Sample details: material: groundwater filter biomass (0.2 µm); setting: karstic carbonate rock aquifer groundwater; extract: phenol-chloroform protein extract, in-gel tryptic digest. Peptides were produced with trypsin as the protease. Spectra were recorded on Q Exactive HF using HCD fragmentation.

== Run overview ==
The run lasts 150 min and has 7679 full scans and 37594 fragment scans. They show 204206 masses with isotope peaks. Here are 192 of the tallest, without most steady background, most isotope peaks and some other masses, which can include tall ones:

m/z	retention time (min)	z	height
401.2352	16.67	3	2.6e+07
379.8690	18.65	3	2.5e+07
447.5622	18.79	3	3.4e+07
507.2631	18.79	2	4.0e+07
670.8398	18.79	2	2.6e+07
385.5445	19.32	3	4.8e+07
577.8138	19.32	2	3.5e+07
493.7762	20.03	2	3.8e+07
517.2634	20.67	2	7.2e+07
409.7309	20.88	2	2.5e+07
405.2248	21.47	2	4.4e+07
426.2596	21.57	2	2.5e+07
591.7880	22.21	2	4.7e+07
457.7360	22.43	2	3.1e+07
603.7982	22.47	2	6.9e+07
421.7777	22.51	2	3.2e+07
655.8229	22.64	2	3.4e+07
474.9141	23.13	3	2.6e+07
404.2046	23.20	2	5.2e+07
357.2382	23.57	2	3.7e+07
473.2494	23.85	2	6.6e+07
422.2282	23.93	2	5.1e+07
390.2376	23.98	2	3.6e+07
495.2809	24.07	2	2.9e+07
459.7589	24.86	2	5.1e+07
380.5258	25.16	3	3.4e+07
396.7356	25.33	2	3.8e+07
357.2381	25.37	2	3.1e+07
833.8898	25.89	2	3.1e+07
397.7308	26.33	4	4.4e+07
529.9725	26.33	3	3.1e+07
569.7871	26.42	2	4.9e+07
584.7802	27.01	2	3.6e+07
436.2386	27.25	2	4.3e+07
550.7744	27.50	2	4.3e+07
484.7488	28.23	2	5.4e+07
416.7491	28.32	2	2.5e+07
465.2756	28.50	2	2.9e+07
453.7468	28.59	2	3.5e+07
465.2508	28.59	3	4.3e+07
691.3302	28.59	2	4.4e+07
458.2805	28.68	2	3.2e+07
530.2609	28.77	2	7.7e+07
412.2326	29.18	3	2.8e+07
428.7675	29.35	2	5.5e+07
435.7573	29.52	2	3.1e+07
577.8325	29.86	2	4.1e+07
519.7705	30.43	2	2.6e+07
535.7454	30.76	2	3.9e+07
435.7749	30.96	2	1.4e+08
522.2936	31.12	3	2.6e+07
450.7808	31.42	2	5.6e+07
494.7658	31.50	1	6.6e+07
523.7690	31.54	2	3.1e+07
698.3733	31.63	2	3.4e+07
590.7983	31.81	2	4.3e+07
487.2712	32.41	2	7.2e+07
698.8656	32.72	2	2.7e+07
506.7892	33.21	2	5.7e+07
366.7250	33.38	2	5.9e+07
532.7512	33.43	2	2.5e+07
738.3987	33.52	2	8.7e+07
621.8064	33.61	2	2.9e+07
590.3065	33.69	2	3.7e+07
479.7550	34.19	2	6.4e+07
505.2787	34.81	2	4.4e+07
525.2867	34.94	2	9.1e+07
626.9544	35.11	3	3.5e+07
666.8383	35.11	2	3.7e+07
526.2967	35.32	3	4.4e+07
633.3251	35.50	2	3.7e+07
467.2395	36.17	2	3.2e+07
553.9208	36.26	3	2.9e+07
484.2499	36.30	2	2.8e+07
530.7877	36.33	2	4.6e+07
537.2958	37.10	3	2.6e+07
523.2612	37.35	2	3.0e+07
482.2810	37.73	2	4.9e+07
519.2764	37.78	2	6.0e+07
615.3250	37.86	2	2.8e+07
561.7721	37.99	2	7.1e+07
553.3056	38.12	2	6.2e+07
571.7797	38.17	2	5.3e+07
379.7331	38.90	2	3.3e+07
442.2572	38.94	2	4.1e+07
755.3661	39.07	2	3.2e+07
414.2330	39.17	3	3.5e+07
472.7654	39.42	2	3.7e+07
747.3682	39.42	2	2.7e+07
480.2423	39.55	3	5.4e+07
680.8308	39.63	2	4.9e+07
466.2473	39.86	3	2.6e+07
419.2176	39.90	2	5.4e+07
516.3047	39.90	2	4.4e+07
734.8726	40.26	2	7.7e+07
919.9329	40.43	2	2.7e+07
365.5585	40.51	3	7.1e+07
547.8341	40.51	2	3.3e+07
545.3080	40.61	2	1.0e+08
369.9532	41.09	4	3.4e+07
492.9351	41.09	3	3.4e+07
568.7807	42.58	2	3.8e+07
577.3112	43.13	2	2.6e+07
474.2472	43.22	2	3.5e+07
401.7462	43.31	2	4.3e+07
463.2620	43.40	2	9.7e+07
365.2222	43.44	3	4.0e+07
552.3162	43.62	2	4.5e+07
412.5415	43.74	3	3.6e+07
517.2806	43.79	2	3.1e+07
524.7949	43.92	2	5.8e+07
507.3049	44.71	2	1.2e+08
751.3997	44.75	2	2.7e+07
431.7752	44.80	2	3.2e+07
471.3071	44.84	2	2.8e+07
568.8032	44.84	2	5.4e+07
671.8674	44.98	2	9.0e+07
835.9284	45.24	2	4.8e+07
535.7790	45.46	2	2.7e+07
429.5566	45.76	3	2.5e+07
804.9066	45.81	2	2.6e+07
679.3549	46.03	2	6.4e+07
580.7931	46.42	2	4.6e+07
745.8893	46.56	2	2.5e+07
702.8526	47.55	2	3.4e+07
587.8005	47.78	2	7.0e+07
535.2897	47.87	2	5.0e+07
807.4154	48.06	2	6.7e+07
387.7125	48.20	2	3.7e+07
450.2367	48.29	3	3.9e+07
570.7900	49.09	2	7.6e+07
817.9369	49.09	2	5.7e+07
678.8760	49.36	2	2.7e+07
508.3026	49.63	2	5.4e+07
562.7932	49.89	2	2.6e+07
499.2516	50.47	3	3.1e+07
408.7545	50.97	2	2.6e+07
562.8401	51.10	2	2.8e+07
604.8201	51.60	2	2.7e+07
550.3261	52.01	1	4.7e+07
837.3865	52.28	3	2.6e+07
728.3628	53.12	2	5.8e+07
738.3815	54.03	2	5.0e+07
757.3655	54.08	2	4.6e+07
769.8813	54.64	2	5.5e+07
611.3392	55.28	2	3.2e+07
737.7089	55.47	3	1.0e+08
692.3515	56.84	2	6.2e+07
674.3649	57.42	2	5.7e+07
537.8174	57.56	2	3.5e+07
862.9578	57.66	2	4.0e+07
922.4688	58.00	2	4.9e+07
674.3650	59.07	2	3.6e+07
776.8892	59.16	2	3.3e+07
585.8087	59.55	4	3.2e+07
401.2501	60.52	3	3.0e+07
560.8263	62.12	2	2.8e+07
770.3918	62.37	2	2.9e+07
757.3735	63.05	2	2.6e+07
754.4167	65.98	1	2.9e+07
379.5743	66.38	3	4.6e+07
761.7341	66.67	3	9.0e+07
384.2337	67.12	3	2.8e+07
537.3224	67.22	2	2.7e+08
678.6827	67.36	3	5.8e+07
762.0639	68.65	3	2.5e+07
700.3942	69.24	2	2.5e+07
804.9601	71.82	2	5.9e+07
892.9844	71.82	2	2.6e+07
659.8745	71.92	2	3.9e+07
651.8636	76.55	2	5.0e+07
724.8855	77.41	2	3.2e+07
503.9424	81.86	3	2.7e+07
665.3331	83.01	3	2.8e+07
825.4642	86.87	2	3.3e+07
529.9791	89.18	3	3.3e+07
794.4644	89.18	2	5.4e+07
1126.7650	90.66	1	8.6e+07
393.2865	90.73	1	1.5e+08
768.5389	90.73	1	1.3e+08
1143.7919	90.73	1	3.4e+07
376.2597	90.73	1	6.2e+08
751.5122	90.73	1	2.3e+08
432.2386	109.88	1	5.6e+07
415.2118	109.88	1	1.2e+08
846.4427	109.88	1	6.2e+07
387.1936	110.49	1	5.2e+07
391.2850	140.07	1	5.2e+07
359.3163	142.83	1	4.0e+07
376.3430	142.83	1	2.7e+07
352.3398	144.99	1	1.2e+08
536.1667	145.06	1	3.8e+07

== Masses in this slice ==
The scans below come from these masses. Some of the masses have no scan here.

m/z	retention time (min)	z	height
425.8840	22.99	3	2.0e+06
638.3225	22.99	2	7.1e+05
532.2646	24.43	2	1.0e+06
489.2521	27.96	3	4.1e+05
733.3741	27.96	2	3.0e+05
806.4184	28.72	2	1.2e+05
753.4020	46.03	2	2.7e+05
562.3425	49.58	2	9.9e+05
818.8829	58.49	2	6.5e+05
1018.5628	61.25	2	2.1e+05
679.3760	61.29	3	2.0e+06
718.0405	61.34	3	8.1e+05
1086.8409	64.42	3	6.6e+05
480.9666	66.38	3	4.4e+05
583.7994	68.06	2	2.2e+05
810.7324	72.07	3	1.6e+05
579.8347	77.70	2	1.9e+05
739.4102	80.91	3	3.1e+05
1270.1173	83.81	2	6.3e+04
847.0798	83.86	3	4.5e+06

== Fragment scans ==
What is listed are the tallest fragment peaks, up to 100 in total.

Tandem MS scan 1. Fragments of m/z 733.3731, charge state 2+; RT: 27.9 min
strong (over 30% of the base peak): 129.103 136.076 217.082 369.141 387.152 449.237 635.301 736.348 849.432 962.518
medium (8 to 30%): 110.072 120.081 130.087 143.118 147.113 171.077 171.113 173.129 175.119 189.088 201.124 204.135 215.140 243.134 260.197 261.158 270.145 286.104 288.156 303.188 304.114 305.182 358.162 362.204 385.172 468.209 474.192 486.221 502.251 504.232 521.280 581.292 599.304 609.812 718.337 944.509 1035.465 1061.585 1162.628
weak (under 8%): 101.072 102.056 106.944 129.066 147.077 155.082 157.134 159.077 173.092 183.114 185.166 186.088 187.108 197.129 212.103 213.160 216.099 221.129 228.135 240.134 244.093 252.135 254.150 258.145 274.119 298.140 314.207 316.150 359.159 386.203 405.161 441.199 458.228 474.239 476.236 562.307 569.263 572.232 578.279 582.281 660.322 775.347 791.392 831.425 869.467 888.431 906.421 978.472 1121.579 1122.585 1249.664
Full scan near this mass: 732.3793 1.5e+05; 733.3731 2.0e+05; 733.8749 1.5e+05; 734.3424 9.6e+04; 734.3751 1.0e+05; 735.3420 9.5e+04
Annotation:
imm E: 102.056
y1-H2O: 129.103
y1-NH3: 130.087
y1: 147.113
internal TG: 159.077
internal TV-CO: 173.129
internal TV-H2O: 183.114
internal VL-CO: 185.166
y2-NH3: 187.108
a2: 189.088
internal IT-H2O: 197.129
internal TV: 201.124
y2: 204.135
internal VL: 213.160
internal IT: 215.140
internal GTG: 216.099
b2: 217.082
b3-H2O: 286.104
y3-NH3: 288.156
b3: 304.114
y3: 305.182
internal TVL: 314.207
y4: 362.204
b4-H2O: 387.152
b4: 405.161
y5: 449.237
a5: 476.236
b5-H2O: 486.221
b5: 504.232
y6: 578.279
b6-H2O: 599.304
y7: 635.301
y8-H2O: 718.337
y8: 736.348
y9-H2O: 831.425
y9: 849.432
y10-H2O: 944.509
y10: 962.518
y11: 1061.585
y12: 1162.628
y13: 1249.664
Ranked matches:
1) SESTVLITGESGTGK | 99%

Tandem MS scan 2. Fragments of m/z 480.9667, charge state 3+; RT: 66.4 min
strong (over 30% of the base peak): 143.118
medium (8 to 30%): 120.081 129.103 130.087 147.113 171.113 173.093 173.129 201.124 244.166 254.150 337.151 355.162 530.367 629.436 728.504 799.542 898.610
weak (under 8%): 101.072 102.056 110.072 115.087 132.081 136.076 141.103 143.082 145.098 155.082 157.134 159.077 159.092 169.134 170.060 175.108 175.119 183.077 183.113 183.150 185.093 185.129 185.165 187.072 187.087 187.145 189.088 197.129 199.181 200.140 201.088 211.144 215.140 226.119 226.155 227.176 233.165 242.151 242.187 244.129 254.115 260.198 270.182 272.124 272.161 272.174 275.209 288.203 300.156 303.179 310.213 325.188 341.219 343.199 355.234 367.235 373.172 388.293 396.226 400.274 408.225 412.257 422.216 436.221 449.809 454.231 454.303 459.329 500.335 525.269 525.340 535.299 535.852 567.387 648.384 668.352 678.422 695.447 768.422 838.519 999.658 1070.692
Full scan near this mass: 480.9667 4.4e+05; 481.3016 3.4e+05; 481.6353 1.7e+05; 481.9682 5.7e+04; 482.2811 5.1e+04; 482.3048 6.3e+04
Annotation:
imm E: 102.056
internal AA-CO: 115.087
y1-H2O: 129.103
y1-NH3: 130.087
internal AA: 143.082
a2: 143.118
internal AT-CO: 145.098
y1: 147.113
internal AT-H2O: 155.082
internal AL-CO: 157.134
b2: 171.113
internal AT: 173.093
internal TV-CO: 173.129
internal EA-H2O: 183.077
internal TV-H2O: 183.113
internal AL: 185.129
internal EA: 201.088
internal TV: 201.124
internal AAT-H2O: 226.119
internal VAA: 242.151
internal LK: 242.187
internal AAT: 244.129
internal EAA-H2O: 254.115
internal VAV: 270.182
internal EAA: 272.124
a3: 272.161
y2: 275.209
b3: 300.156
internal AVVA: 341.219
internal AATV: 343.199
internal VAAL: 355.234
internal EAAT: 373.172
y3: 388.293
y8²⁺: 400.274
y9²⁺: 449.809
y4: 459.329
y10²⁺: 500.335
b6-H2O: 525.269
y5: 530.367
y11²⁺: 535.852
y6: 629.436
y7: 728.504
y8: 799.542
y9: 898.610
y10: 999.658
y11: 1070.692
Ranked matches:
1) GIEAATVAVVAALKK | 99%

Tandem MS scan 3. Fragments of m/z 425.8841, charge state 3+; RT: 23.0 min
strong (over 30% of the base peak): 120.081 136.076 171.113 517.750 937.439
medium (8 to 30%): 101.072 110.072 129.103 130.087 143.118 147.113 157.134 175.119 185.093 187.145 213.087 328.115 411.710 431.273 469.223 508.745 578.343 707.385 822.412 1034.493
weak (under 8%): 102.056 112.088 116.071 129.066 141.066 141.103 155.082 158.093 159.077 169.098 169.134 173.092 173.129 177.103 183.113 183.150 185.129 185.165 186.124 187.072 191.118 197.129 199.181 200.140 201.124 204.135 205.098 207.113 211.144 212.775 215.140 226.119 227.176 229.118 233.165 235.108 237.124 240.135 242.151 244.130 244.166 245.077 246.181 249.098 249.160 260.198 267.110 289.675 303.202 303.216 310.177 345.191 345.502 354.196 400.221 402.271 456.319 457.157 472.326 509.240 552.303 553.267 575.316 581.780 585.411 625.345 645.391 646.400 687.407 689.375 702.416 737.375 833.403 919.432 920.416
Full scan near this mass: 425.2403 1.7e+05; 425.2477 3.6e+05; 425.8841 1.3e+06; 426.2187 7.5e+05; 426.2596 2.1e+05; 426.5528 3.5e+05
Annotation:
imm Q: 101.072
imm E: 102.056
imm R-NH3: 112.088
imm F: 120.081
internal GA: 129.066
internal AP-CO: 141.103
a2: 143.118
y1-NH3: 158.093
internal AP: 169.098
b2: 171.113
y1: 175.119
internal PD-CO: 185.093
internal PD: 213.087
internal GAP: 226.119
b3: 242.151
internal DE: 245.077
y4²⁺: 289.675
y2: 303.216
internal PDD: 328.115
y5-H2O²⁺: 345.191
y8³⁺: 345.502
y5²⁺: 354.196
y6²⁺: 411.710
y3: 431.273
internal PDDE: 457.157
y7²⁺: 469.223
y8-H2O²⁺: 508.745
y8-NH3²⁺: 509.240
y8²⁺: 517.750
y9²⁺: 553.267
y4: 578.343
y10²⁺: 581.780
y5-H2O: 689.375
y5: 707.385
y6: 822.412
y7-H2O: 919.432
y7-NH3: 920.416
y7: 937.439
y8: 1034.493
Ranked matches:
1) IGAPDDEFQKR | 99%

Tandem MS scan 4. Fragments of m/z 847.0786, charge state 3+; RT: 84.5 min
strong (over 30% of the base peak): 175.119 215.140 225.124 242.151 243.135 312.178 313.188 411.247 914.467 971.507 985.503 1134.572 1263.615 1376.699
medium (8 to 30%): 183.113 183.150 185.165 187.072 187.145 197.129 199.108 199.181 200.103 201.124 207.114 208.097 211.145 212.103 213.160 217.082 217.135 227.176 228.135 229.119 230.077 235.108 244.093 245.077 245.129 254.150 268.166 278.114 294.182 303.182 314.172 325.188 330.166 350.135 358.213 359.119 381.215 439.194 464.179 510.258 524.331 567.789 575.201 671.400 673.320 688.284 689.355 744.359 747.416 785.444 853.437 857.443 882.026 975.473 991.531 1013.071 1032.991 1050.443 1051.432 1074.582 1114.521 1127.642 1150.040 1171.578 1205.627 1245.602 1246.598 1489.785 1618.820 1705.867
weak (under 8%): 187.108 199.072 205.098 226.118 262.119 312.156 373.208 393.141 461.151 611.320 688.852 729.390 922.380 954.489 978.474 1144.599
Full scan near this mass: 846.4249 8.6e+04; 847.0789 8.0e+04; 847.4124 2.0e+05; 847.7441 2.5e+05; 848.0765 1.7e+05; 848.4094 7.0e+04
Annotation:
y1: 175.119
internal IV-CO: 185.165
internal GE: 187.072
internal ES-H2O: 199.072
internal II-CO: 199.181
internal QA: 200.103
internal AY-CO: 207.114
internal IV: 213.160
internal EI-CO: 215.140
internal ES: 217.082
b2-NH3: 225.124
internal II: 227.176
internal ND: 230.077
internal AY: 235.108
b2: 242.151
internal EI: 243.135
internal EN: 244.093
internal DE: 245.077
internal NF: 262.119
internal YN: 278.114
internal SEI-H2O: 312.156
y2: 312.178
b3: 313.188
internal SEI: 330.166
internal EYG: 350.135
internal NDE: 359.119
internal YND: 393.141
y3: 411.247
internal DESE: 461.151
internal AYND: 464.179
y4: 524.331
y9²⁺: 567.789
y5: 671.400
y11²⁺: 688.852
y11²⁺+i: 689.355
y6: 785.444
y14²⁺: 853.437
y8-NH3: 954.489
y8: 971.507
y16²⁺: 975.473
b9: 1050.443
y9: 1134.572
y10-H2O: 1245.602
y10-NH3: 1246.598
y10: 1263.615
y11: 1376.699
y12: 1489.785
y13: 1618.820
y14: 1705.867
Ranked matches:
1) LQAYNDESEIIEYGENFIVHR | 99%

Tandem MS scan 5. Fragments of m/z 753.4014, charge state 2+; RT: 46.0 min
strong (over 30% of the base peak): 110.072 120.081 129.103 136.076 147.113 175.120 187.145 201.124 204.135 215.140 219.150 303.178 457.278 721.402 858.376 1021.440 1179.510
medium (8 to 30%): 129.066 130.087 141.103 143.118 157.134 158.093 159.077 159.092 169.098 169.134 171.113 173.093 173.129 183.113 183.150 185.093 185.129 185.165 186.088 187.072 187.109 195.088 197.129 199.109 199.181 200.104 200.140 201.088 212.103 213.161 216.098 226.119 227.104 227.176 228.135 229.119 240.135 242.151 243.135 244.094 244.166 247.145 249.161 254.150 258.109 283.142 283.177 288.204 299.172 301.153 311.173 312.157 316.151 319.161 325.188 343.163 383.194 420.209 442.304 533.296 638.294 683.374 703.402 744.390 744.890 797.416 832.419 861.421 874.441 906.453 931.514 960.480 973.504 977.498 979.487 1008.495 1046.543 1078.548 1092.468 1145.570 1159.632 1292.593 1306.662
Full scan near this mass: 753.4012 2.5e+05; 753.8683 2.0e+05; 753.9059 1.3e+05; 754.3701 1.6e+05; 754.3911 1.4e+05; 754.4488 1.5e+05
Annotation:
y1-H2O: 129.103
y1-NH3: 130.087
y1: 147.113
b2-NH3: 183.113
y2-NH3: 187.109
b2: 200.140
y2: 204.135
b3-CH4SO: 283.177
y3-H2O: 301.153
y3: 319.161
y4: 420.209
y5: 533.296
y7: 703.402
prec-CH4SO²⁺: 721.402
prec-H2O²⁺: 744.390
prec-NH3²⁺: 744.890
b8: 874.441
y9: 931.514
b9: 973.504
y10: 1046.543
y11: 1159.632
y12: 1306.662
Ranked matches:
1) KAM[+15.9949]LDDIAVLTDGK | 99%

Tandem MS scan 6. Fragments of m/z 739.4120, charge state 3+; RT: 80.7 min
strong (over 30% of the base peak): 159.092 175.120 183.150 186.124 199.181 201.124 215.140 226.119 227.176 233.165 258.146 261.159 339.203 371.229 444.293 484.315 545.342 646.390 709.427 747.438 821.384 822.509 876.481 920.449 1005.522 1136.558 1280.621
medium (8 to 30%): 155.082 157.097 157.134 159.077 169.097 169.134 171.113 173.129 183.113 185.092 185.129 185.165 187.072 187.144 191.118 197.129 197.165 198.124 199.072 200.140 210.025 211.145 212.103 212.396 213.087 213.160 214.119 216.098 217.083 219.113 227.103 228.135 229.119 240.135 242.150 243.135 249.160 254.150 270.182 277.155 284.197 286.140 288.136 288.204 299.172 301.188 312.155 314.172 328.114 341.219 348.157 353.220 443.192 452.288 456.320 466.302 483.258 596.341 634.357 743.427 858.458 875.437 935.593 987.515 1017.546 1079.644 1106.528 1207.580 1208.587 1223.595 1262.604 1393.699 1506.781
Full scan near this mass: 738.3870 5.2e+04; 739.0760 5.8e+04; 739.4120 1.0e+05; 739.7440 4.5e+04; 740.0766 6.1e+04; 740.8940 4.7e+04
Annotation:
internal GV: 157.097
internal TG: 159.077
internal LG: 171.113
y1: 175.120
internal IP-CO: 183.150
internal VI-CO: 185.165
internal PQ-CO: 198.124
internal LI-CO: 199.181
internal IP: 211.145
internal VI: 213.160
internal EL-CO: 215.140
internal PQ: 226.119
internal LI: 227.176
b2-H2O: 240.135
internal QI: 242.150
internal EL: 243.135
b2: 258.146
internal GVI: 270.182
internal ILG: 284.197
y2: 288.204
internal IPQ: 339.203
b3-H2O: 353.220
b3: 371.229
y4: 444.293
internal LIPQ: 452.288
a4: 456.320
b4-H2O: 466.302
b4: 484.315
y5: 545.342
internal PQILGS: 596.341
y6: 646.390
b6: 709.427
y7: 747.438
b7: 822.509
y8: 876.481
b8: 935.593
y9-H2O: 987.515
y9: 1005.522
b10: 1079.644
y10: 1136.558
y11: 1223.595
y12-H2O: 1262.604
y12: 1280.621
y13: 1393.699
y14: 1506.781
Ranked matches:
1) KELIPQILGSMEETTTGVIR at M+1 | 99%

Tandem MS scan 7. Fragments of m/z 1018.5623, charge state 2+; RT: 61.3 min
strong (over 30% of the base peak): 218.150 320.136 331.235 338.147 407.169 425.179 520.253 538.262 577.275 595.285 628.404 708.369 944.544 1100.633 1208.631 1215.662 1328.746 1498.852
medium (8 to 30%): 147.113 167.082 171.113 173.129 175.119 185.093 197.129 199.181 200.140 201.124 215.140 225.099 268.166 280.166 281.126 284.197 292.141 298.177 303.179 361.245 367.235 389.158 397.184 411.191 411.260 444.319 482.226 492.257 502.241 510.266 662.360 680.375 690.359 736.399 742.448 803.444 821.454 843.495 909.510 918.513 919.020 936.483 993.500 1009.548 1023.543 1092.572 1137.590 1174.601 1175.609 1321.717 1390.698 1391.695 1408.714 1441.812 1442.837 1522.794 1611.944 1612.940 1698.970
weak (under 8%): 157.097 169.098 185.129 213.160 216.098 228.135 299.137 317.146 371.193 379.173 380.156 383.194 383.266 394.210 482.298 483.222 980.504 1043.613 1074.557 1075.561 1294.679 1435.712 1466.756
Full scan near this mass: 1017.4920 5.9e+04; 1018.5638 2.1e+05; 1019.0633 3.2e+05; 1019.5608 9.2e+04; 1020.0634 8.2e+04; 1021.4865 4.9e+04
Annotation:
y1: 147.113
internal GV: 157.097
internal PS-H2O: 167.082
internal LG: 171.113
internal PS: 185.093
internal IA: 185.129
y2-H2O: 200.140
y2-NH3: 201.124
internal TN: 216.098
y2: 218.150
internal HS: 225.099
internal PSL-H2O: 280.166
internal NPS-H2O: 281.126
internal LGI: 284.197
internal PSL: 298.177
internal NPS: 299.137
internal TTN: 317.146
b3-H2O: 320.136
y3: 331.235
b3: 338.147
a4: 397.184
b4-H2O: 407.169
internal PSLI: 411.260
b4: 425.179
y4: 444.319
internal PSLIA: 482.298
a5: 510.266
b5-H2O: 520.253
b5: 538.262
b6-H2O: 577.275
b6: 595.285
y6: 628.404
a7: 680.375
b7-H2O: 690.359
b7: 708.369
y7: 742.448
b8-H2O: 803.444
b8: 821.454
y8: 843.495
y18-H2O²⁺: 909.510
y18²⁺: 918.513
y18²⁺+i: 919.020
b9: 936.483
y9: 944.544
b10: 993.500
prec-H2O²⁺: 1009.548
y10: 1043.613
b11-H2O: 1074.557
b11-H2O+i: 1075.561
b11: 1092.572
y11: 1100.633
b12-H2O: 1175.609
y12: 1215.662
y13: 1328.746
b14-H2O: 1390.698
b14-NH3: 1391.695
b14: 1408.714
y15: 1498.852
y16: 1611.944
y16+i: 1612.940
y17: 1698.970
Ranked matches:
1) EAHSLGILDGVTTNPSLIAK | 99%

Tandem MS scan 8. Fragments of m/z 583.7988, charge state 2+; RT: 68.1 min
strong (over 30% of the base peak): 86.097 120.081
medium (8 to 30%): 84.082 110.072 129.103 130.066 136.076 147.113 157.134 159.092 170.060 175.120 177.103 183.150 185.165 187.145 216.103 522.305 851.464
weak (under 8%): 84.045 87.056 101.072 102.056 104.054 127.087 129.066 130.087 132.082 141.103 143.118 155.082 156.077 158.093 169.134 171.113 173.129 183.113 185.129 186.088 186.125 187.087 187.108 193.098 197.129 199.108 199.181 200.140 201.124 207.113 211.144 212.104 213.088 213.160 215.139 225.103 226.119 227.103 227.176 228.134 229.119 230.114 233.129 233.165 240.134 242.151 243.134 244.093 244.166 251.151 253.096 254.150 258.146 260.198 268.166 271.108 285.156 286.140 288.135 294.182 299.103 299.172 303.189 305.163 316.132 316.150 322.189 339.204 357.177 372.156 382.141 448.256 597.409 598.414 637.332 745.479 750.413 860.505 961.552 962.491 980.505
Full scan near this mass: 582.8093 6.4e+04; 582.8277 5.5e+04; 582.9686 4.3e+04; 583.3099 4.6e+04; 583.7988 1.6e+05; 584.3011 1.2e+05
Annotation:
imm E-H2O: 84.045
imm L/I: 86.097
imm E: 102.056
imm F: 120.081
y1-NH3: 158.093
imm W: 159.092
y1: 175.120
a2: 288.135
y2-NH3: 305.163
b2: 316.132
internal LDS: 316.150
y2: 322.189
y4: 522.305
y5: 637.332
y6: 750.413
y7: 851.464
y8-H2O: 962.491
y8: 980.505
Ranked matches:
1) WETLDSLFR | 99%

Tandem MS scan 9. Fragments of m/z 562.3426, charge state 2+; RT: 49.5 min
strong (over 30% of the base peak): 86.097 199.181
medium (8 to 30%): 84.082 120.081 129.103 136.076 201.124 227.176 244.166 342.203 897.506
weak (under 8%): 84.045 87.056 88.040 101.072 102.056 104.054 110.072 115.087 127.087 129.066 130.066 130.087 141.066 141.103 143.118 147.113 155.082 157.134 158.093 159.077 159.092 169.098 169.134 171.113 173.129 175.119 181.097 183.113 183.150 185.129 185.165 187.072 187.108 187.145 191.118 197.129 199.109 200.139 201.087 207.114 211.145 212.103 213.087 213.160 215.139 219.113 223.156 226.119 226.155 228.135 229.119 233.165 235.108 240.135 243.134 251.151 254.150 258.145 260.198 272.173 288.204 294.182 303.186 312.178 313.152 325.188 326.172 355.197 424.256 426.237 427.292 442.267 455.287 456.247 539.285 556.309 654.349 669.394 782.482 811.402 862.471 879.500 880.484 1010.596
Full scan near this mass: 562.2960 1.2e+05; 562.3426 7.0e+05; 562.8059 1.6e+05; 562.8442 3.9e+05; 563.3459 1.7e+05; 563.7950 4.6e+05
Annotation:
imm K-NH3: 84.082
imm L/I: 86.097
imm N: 87.056
imm D: 88.040
y1-H2O: 129.103
y1-NH3: 130.087
y1: 147.113
internal PT-CO: 171.113
internal PT-H2O: 181.097
internal PT: 199.109
a2: 199.181
internal LN-CO: 200.139
internal ID-CO: 201.124
internal NP: 212.103
y2-H2O: 226.155
b2: 227.176
internal LN: 228.135
internal ID: 229.119
y2: 244.166
internal NPT: 313.152
internal LNP: 325.188
b3: 342.203
y4-H2O: 424.256
internal LNPT: 426.237
a4: 427.292
y4: 442.267
b4: 455.287
internal DILN: 456.247
y5-NH3: 539.285
y5: 556.309
y6: 669.394
y7: 782.482
y8-H2O: 879.500
y8-NH3: 880.484
y8: 897.506
y9: 1010.596
Ranked matches:
1) LIDILNPTPK | 99%

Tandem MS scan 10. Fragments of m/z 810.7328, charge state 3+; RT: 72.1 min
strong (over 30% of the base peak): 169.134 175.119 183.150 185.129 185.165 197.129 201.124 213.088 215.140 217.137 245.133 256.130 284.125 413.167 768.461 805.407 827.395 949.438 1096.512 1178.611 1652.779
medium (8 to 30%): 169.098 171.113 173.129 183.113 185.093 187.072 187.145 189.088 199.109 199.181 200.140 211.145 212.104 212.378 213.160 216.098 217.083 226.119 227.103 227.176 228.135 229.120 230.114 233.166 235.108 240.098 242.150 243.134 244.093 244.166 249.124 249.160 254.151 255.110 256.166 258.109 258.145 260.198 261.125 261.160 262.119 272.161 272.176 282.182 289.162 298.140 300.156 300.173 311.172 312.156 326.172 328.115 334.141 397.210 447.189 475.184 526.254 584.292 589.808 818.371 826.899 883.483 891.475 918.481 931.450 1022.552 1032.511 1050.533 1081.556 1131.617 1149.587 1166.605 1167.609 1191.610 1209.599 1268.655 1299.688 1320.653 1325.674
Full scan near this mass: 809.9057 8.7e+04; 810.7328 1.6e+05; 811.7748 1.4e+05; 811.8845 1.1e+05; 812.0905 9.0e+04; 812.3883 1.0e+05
Annotation:
a2: 217.137
b2: 245.133
y10²⁺: 589.808
y7: 805.407
y14²⁺: 826.899
y14²⁺+i: 827.395
y9: 1081.556
y10: 1178.611
y11: 1325.674
y14: 1652.779
Ranked matches:
1) LMFNGTLPDDFPYINEETGKK at M+1 | 85%
2) LMFN[+0.9840]GTLPDDFPYINEETGKK | 5%
The extra dalton could be deamidation or an isotope peak.

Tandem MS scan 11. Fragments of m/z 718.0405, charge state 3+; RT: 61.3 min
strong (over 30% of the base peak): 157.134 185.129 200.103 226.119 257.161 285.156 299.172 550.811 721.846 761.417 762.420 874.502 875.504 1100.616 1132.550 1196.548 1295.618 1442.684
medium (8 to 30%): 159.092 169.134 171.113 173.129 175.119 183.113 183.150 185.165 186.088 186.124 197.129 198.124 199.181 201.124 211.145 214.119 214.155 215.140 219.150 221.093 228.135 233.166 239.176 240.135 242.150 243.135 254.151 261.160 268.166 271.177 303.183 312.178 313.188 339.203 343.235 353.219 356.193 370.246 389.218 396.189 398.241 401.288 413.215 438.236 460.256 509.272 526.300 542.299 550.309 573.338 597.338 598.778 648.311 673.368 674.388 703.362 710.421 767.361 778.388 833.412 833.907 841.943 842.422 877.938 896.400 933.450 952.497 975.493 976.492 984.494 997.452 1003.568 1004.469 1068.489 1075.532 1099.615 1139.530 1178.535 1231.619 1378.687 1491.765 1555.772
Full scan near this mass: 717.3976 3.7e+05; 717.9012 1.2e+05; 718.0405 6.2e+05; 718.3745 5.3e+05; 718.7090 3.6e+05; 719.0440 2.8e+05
Annotation:
a2: 157.134
b2: 185.129
internal AGG: 186.088
internal GAA: 200.103
internal GGV: 214.119
a3: 214.155
internal GVA: 228.135
b3: 242.150
a4: 271.177
internal AGGV: 285.156
b4: 299.172
internal AQI: 313.188
internal GVAQ: 356.193
a5: 370.246
internal QIF: 389.218
b5: 398.241
internal AQIF: 460.256
b7: 597.338
y11²⁺: 598.778
y12²⁺: 648.311
y6-CH4SO: 703.362
b8: 710.421
y13²⁺: 721.846
y6: 767.361
y14²⁺: 778.388
y15-H2O²⁺: 833.412
y15-NH3²⁺: 833.907
y15²⁺: 842.422
y16²⁺: 877.938
y7: 896.400
y8-CH4SO: 933.450
y19-CH4SO²⁺: 952.497
y19-H2O²⁺: 975.493
y19²⁺: 984.494
y8: 997.452
y9: 1068.489
y10-CH4SO: 1075.532
y11-CH4SO: 1132.550
y10: 1139.530
y11-H2O: 1178.535
y11: 1196.548
y12-CH4SO: 1231.619
y12: 1295.618
y13-CH4SO: 1378.687
y13: 1442.684
y14-CH4SO: 1491.765
y14: 1555.772
Ranked matches:
1) LAGGVAQIFVGAATESEM[+15.9949]KEK | 99%

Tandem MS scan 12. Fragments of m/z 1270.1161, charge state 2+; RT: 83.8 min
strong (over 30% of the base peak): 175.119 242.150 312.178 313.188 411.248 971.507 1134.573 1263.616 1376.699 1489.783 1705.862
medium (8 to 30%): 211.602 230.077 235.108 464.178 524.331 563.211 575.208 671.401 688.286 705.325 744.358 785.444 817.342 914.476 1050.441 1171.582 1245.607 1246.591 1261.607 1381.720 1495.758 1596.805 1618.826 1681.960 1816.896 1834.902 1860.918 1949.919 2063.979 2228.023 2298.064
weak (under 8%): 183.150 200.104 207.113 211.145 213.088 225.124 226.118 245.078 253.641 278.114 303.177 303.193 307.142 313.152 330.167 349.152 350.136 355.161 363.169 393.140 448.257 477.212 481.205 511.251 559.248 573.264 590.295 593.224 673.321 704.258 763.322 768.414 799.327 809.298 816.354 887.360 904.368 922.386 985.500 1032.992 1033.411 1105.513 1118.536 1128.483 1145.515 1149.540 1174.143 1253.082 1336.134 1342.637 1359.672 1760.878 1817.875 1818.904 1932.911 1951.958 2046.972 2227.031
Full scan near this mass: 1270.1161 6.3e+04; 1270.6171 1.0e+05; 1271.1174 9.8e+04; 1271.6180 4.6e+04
Same neutral mass as scan 4, in a different charge state. Recurring here: that scan's y6, y8, y9, y10, y11, y12, y13 and y14.
Annotation:
y1: 175.119
internal QA: 200.104
internal AY-CO: 207.113
b2-NH3: 225.124
internal ND: 230.077
internal AY: 235.108
b2: 242.150
internal DE: 245.078
internal YN: 278.114
y2: 312.178
b3: 313.188
internal SEI: 330.167
internal AYN: 349.152
internal EYG: 350.136
internal QAY: 363.169
internal YND: 393.140
y3: 411.248
internal AYND: 464.178
internal QAYN: 477.212
y4: 524.331
b5-NH3: 573.264
b5: 590.295
y5: 671.401
b6: 705.325
y6-NH3: 768.414
y6: 785.444
b7-H2O: 816.354
b7-NH3: 817.342
b8-NH3: 904.368
y8: 971.507
b9-NH3: 1033.411
b9: 1050.441
y18-NH3²⁺: 1105.513
y9: 1134.573
b10-H2O: 1145.515
y19²⁺: 1149.540
y10-H2O: 1245.607
y10-NH3: 1246.591
prec-NH3²⁺: 1261.607
y10: 1263.616
y11-NH3: 1359.672
y11: 1376.699
y12: 1489.783
y13: 1618.826
y14: 1705.862
y15-H2O: 1816.896
y15-NH3: 1817.875
y15: 1834.902
y16-NH3: 1932.911
y16: 1949.919
y17: 2063.979
y18: 2227.031
y18+i: 2228.023
y19: 2298.064
Ranked matches:
1) LQAYNDESEIIEYGENFIVHR | 99%

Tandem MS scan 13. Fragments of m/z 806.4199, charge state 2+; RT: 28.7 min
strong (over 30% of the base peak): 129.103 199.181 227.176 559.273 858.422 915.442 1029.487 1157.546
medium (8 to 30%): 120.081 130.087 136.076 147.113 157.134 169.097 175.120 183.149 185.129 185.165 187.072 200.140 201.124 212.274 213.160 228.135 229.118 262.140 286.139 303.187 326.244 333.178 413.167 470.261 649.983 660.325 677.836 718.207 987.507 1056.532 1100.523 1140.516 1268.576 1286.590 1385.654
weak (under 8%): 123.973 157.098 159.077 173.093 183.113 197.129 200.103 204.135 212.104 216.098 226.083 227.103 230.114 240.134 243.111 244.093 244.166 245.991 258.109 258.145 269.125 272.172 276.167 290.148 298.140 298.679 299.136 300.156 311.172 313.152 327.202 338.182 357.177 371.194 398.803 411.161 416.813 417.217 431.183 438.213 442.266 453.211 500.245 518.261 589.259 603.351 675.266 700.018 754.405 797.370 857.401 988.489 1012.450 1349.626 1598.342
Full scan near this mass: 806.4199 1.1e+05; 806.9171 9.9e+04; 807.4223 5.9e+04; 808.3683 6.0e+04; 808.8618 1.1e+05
Annotation:
y1-H2O: 129.103
y1-NH3: 130.087
y1: 147.113
internal EG-CO: 159.077
internal IV-CO: 185.165
internal EG: 187.072
a2: 199.181
internal VE-CO: 201.124
internal IV: 213.160
internal PE: 227.103
b2: 227.176
internal VE: 229.118
internal GAN: 243.111
internal EGA: 258.109
y2: 262.140
internal NGP: 269.125
internal VEG: 286.139
internal PEA: 298.140
internal PTT: 300.156
b3: 326.244
y3: 333.178
internal VEGA: 357.177
internal PEAD: 413.167
y5: 559.273
y6: 660.325
b8: 754.405
y8: 858.422
y9: 915.442
y10: 1029.487
y11: 1100.523
y12-NH3: 1140.516
y12: 1157.546
y13-H2O: 1268.576
y13: 1286.590
y14: 1385.654
Ranked matches:
1) IIVEGANGPTTPEADK | 99%

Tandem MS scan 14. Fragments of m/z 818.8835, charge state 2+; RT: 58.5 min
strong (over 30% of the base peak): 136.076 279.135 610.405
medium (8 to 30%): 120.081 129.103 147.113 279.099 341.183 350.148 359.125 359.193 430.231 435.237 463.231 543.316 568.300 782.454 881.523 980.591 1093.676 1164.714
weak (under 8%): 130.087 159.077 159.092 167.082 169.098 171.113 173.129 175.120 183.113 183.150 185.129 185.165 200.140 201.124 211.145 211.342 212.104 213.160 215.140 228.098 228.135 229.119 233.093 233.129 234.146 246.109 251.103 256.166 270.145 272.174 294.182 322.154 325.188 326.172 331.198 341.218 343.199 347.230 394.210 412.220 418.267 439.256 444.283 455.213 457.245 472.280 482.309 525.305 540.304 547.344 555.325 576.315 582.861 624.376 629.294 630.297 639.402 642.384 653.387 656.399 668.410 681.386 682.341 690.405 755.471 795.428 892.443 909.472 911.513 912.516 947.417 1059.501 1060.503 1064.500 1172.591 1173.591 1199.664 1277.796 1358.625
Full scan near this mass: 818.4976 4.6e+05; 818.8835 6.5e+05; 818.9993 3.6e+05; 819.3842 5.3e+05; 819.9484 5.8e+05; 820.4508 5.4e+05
Annotation:
imm Y: 136.076
a2: 183.150
b2: 211.145
y2: 279.135
internal PLD: 326.172
b4: 439.256
internal PLDE: 455.213
a5: 540.304
b5: 568.300
a6: 653.387
b6: 681.386
internal PLDELN: 682.341
b7: 795.428
b8-NH3: 892.443
b8: 909.472
b12: 1358.625
Ranked matches:
1) LPLDELNNYDGNPY | 99%

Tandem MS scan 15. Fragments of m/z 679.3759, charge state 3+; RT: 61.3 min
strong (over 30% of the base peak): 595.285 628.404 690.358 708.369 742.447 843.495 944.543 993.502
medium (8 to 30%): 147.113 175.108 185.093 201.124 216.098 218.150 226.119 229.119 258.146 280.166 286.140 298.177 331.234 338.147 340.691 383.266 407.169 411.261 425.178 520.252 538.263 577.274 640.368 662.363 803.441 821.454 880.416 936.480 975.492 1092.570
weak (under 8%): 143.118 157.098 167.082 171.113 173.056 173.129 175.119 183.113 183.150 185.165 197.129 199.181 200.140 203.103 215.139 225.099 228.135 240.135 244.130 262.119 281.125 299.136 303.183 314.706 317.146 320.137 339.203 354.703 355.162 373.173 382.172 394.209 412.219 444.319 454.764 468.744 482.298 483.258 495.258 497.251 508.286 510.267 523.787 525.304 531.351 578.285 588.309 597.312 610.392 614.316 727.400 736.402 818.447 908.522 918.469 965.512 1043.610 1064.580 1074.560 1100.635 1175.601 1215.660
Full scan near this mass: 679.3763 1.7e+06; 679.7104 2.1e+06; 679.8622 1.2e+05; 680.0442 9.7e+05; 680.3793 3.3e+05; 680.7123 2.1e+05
The same neutral mass as scan 7, at another charge and at about the same time. The peaks in common include scan 7's y4, y6, y7, y8, y9, y10, y11 and y12.
Annotation:
internal LG-CO: 143.118
y1: 147.113
internal GV: 157.098
internal PS-H2O: 167.082
internal LG: 171.113
internal DG: 173.056
internal TT-CO: 175.108
internal PS: 185.093
y2-H2O: 200.140
y2-NH3: 201.124
internal TT: 203.103
internal TN: 216.098
y2: 218.150
internal HS: 225.099
internal LD: 229.119
internal SLG-H2O: 240.135
internal SLG: 258.146
internal PSL-H2O: 280.166
internal NPS-H2O: 281.125
internal LDG: 286.140
internal PSL: 298.177
internal NPS: 299.136
y6²⁺: 314.706
internal TTN: 317.146
b3-H2O: 320.137
y3: 331.234
b3: 338.147
internal DGVT: 373.173
b4-H2O: 407.169
internal PSLI: 411.261
internal NPSL: 412.219
b4: 425.178
y4: 444.319
b9²⁺: 468.744
internal PSLIA: 482.298
b10²⁺: 497.251
a5: 510.267
b5-H2O: 520.252
y5: 531.351
b5: 538.263
b6-H2O: 577.274
b12-H2O²⁺: 588.309
b6: 595.285
b12²⁺: 597.312
y6-H2O: 610.392
y6: 628.404
b7-H2O: 690.358
b7: 708.369
y7: 742.447
b8-H2O: 803.441
b8: 821.454
y8: 843.495
b9-H2O: 918.469
b9: 936.480
y9: 944.543
a10: 965.512
b10-H2O: 975.492
b10: 993.502
y10: 1043.610
a11: 1064.580
b11-H2O: 1074.560
b11: 1092.570
y11: 1100.635
b12-H2O: 1175.601
y12: 1215.660
Ranked matches:
1) EAHSLGILDGVTTNPSLIAK | 99%

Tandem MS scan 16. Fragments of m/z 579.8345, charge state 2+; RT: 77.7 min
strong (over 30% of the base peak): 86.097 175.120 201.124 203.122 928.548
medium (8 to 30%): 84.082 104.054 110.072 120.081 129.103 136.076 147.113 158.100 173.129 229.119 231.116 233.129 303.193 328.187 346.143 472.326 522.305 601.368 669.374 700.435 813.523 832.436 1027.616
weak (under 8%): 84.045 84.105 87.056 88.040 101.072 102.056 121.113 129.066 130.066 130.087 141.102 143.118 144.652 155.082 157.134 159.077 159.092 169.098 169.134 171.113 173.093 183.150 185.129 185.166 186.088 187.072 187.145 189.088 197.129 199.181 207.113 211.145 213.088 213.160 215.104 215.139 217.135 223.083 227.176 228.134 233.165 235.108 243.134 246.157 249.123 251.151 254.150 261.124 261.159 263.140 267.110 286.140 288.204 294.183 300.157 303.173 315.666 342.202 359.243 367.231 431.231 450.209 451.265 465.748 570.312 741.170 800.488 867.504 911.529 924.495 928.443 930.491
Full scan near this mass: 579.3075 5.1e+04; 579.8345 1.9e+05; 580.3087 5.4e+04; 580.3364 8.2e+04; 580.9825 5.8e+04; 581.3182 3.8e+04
Annotation:
imm E-H2O: 84.045
imm L/I: 86.097
imm D: 88.040
imm E: 102.056
imm M: 104.054
internal IA-CO: 157.134
y1: 175.120
internal IA: 185.129
internal LV-CO: 185.166
internal LI-CO: 199.181
internal DL-CO: 201.124
a2: 203.122
internal LV: 213.160
internal VD: 215.104
internal EL-CO: 215.139
internal LI: 227.176
internal DL: 229.119
b2: 231.116
internal EL: 243.134
y2: 246.157
internal VDL: 328.187
internal LVE: 342.202
b3: 346.143
y3: 359.243
y4: 472.326
y5: 601.368
y6: 700.435
y7: 813.523
y8-NH3: 911.529
y8: 928.548
y9: 1027.616
Ranked matches:
1) MVDLVELIAR | 99%

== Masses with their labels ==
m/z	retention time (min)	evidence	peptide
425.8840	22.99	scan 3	IGAPDDEFQKR
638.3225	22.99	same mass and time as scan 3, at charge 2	IGAPDDEFQKR
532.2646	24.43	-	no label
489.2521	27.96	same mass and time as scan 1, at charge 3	SESTVLITGESGTGK
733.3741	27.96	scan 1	SESTVLITGESGTGK
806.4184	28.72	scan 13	IIVEGANGPTTPEADK
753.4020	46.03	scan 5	KAM[+15.9949]LDDIAVLTDGK
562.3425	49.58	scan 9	LIDILNPTPK
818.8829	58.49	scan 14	LPLDELNNYDGNPY
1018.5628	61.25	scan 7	EAHSLGILDGVTTNPSLIAK
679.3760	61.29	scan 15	EAHSLGILDGVTTNPSLIAK
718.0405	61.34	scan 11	LAGGVAQIFVGAATESEM[+15.9949]KEK
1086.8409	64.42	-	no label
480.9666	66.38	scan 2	GIEAATVAVVAALKK
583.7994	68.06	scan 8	WETLDSLFR
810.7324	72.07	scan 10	LMFNGTLPDDFPYINEETGKK at M+1
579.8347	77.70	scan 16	MVDLVELIAR
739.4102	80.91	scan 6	KELIPQILGSMEETTTGVIR at M+1
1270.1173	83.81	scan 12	LQAYNDESEIIEYGENFIVHR
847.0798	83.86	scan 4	LQAYNDESEIIEYGENFIVHR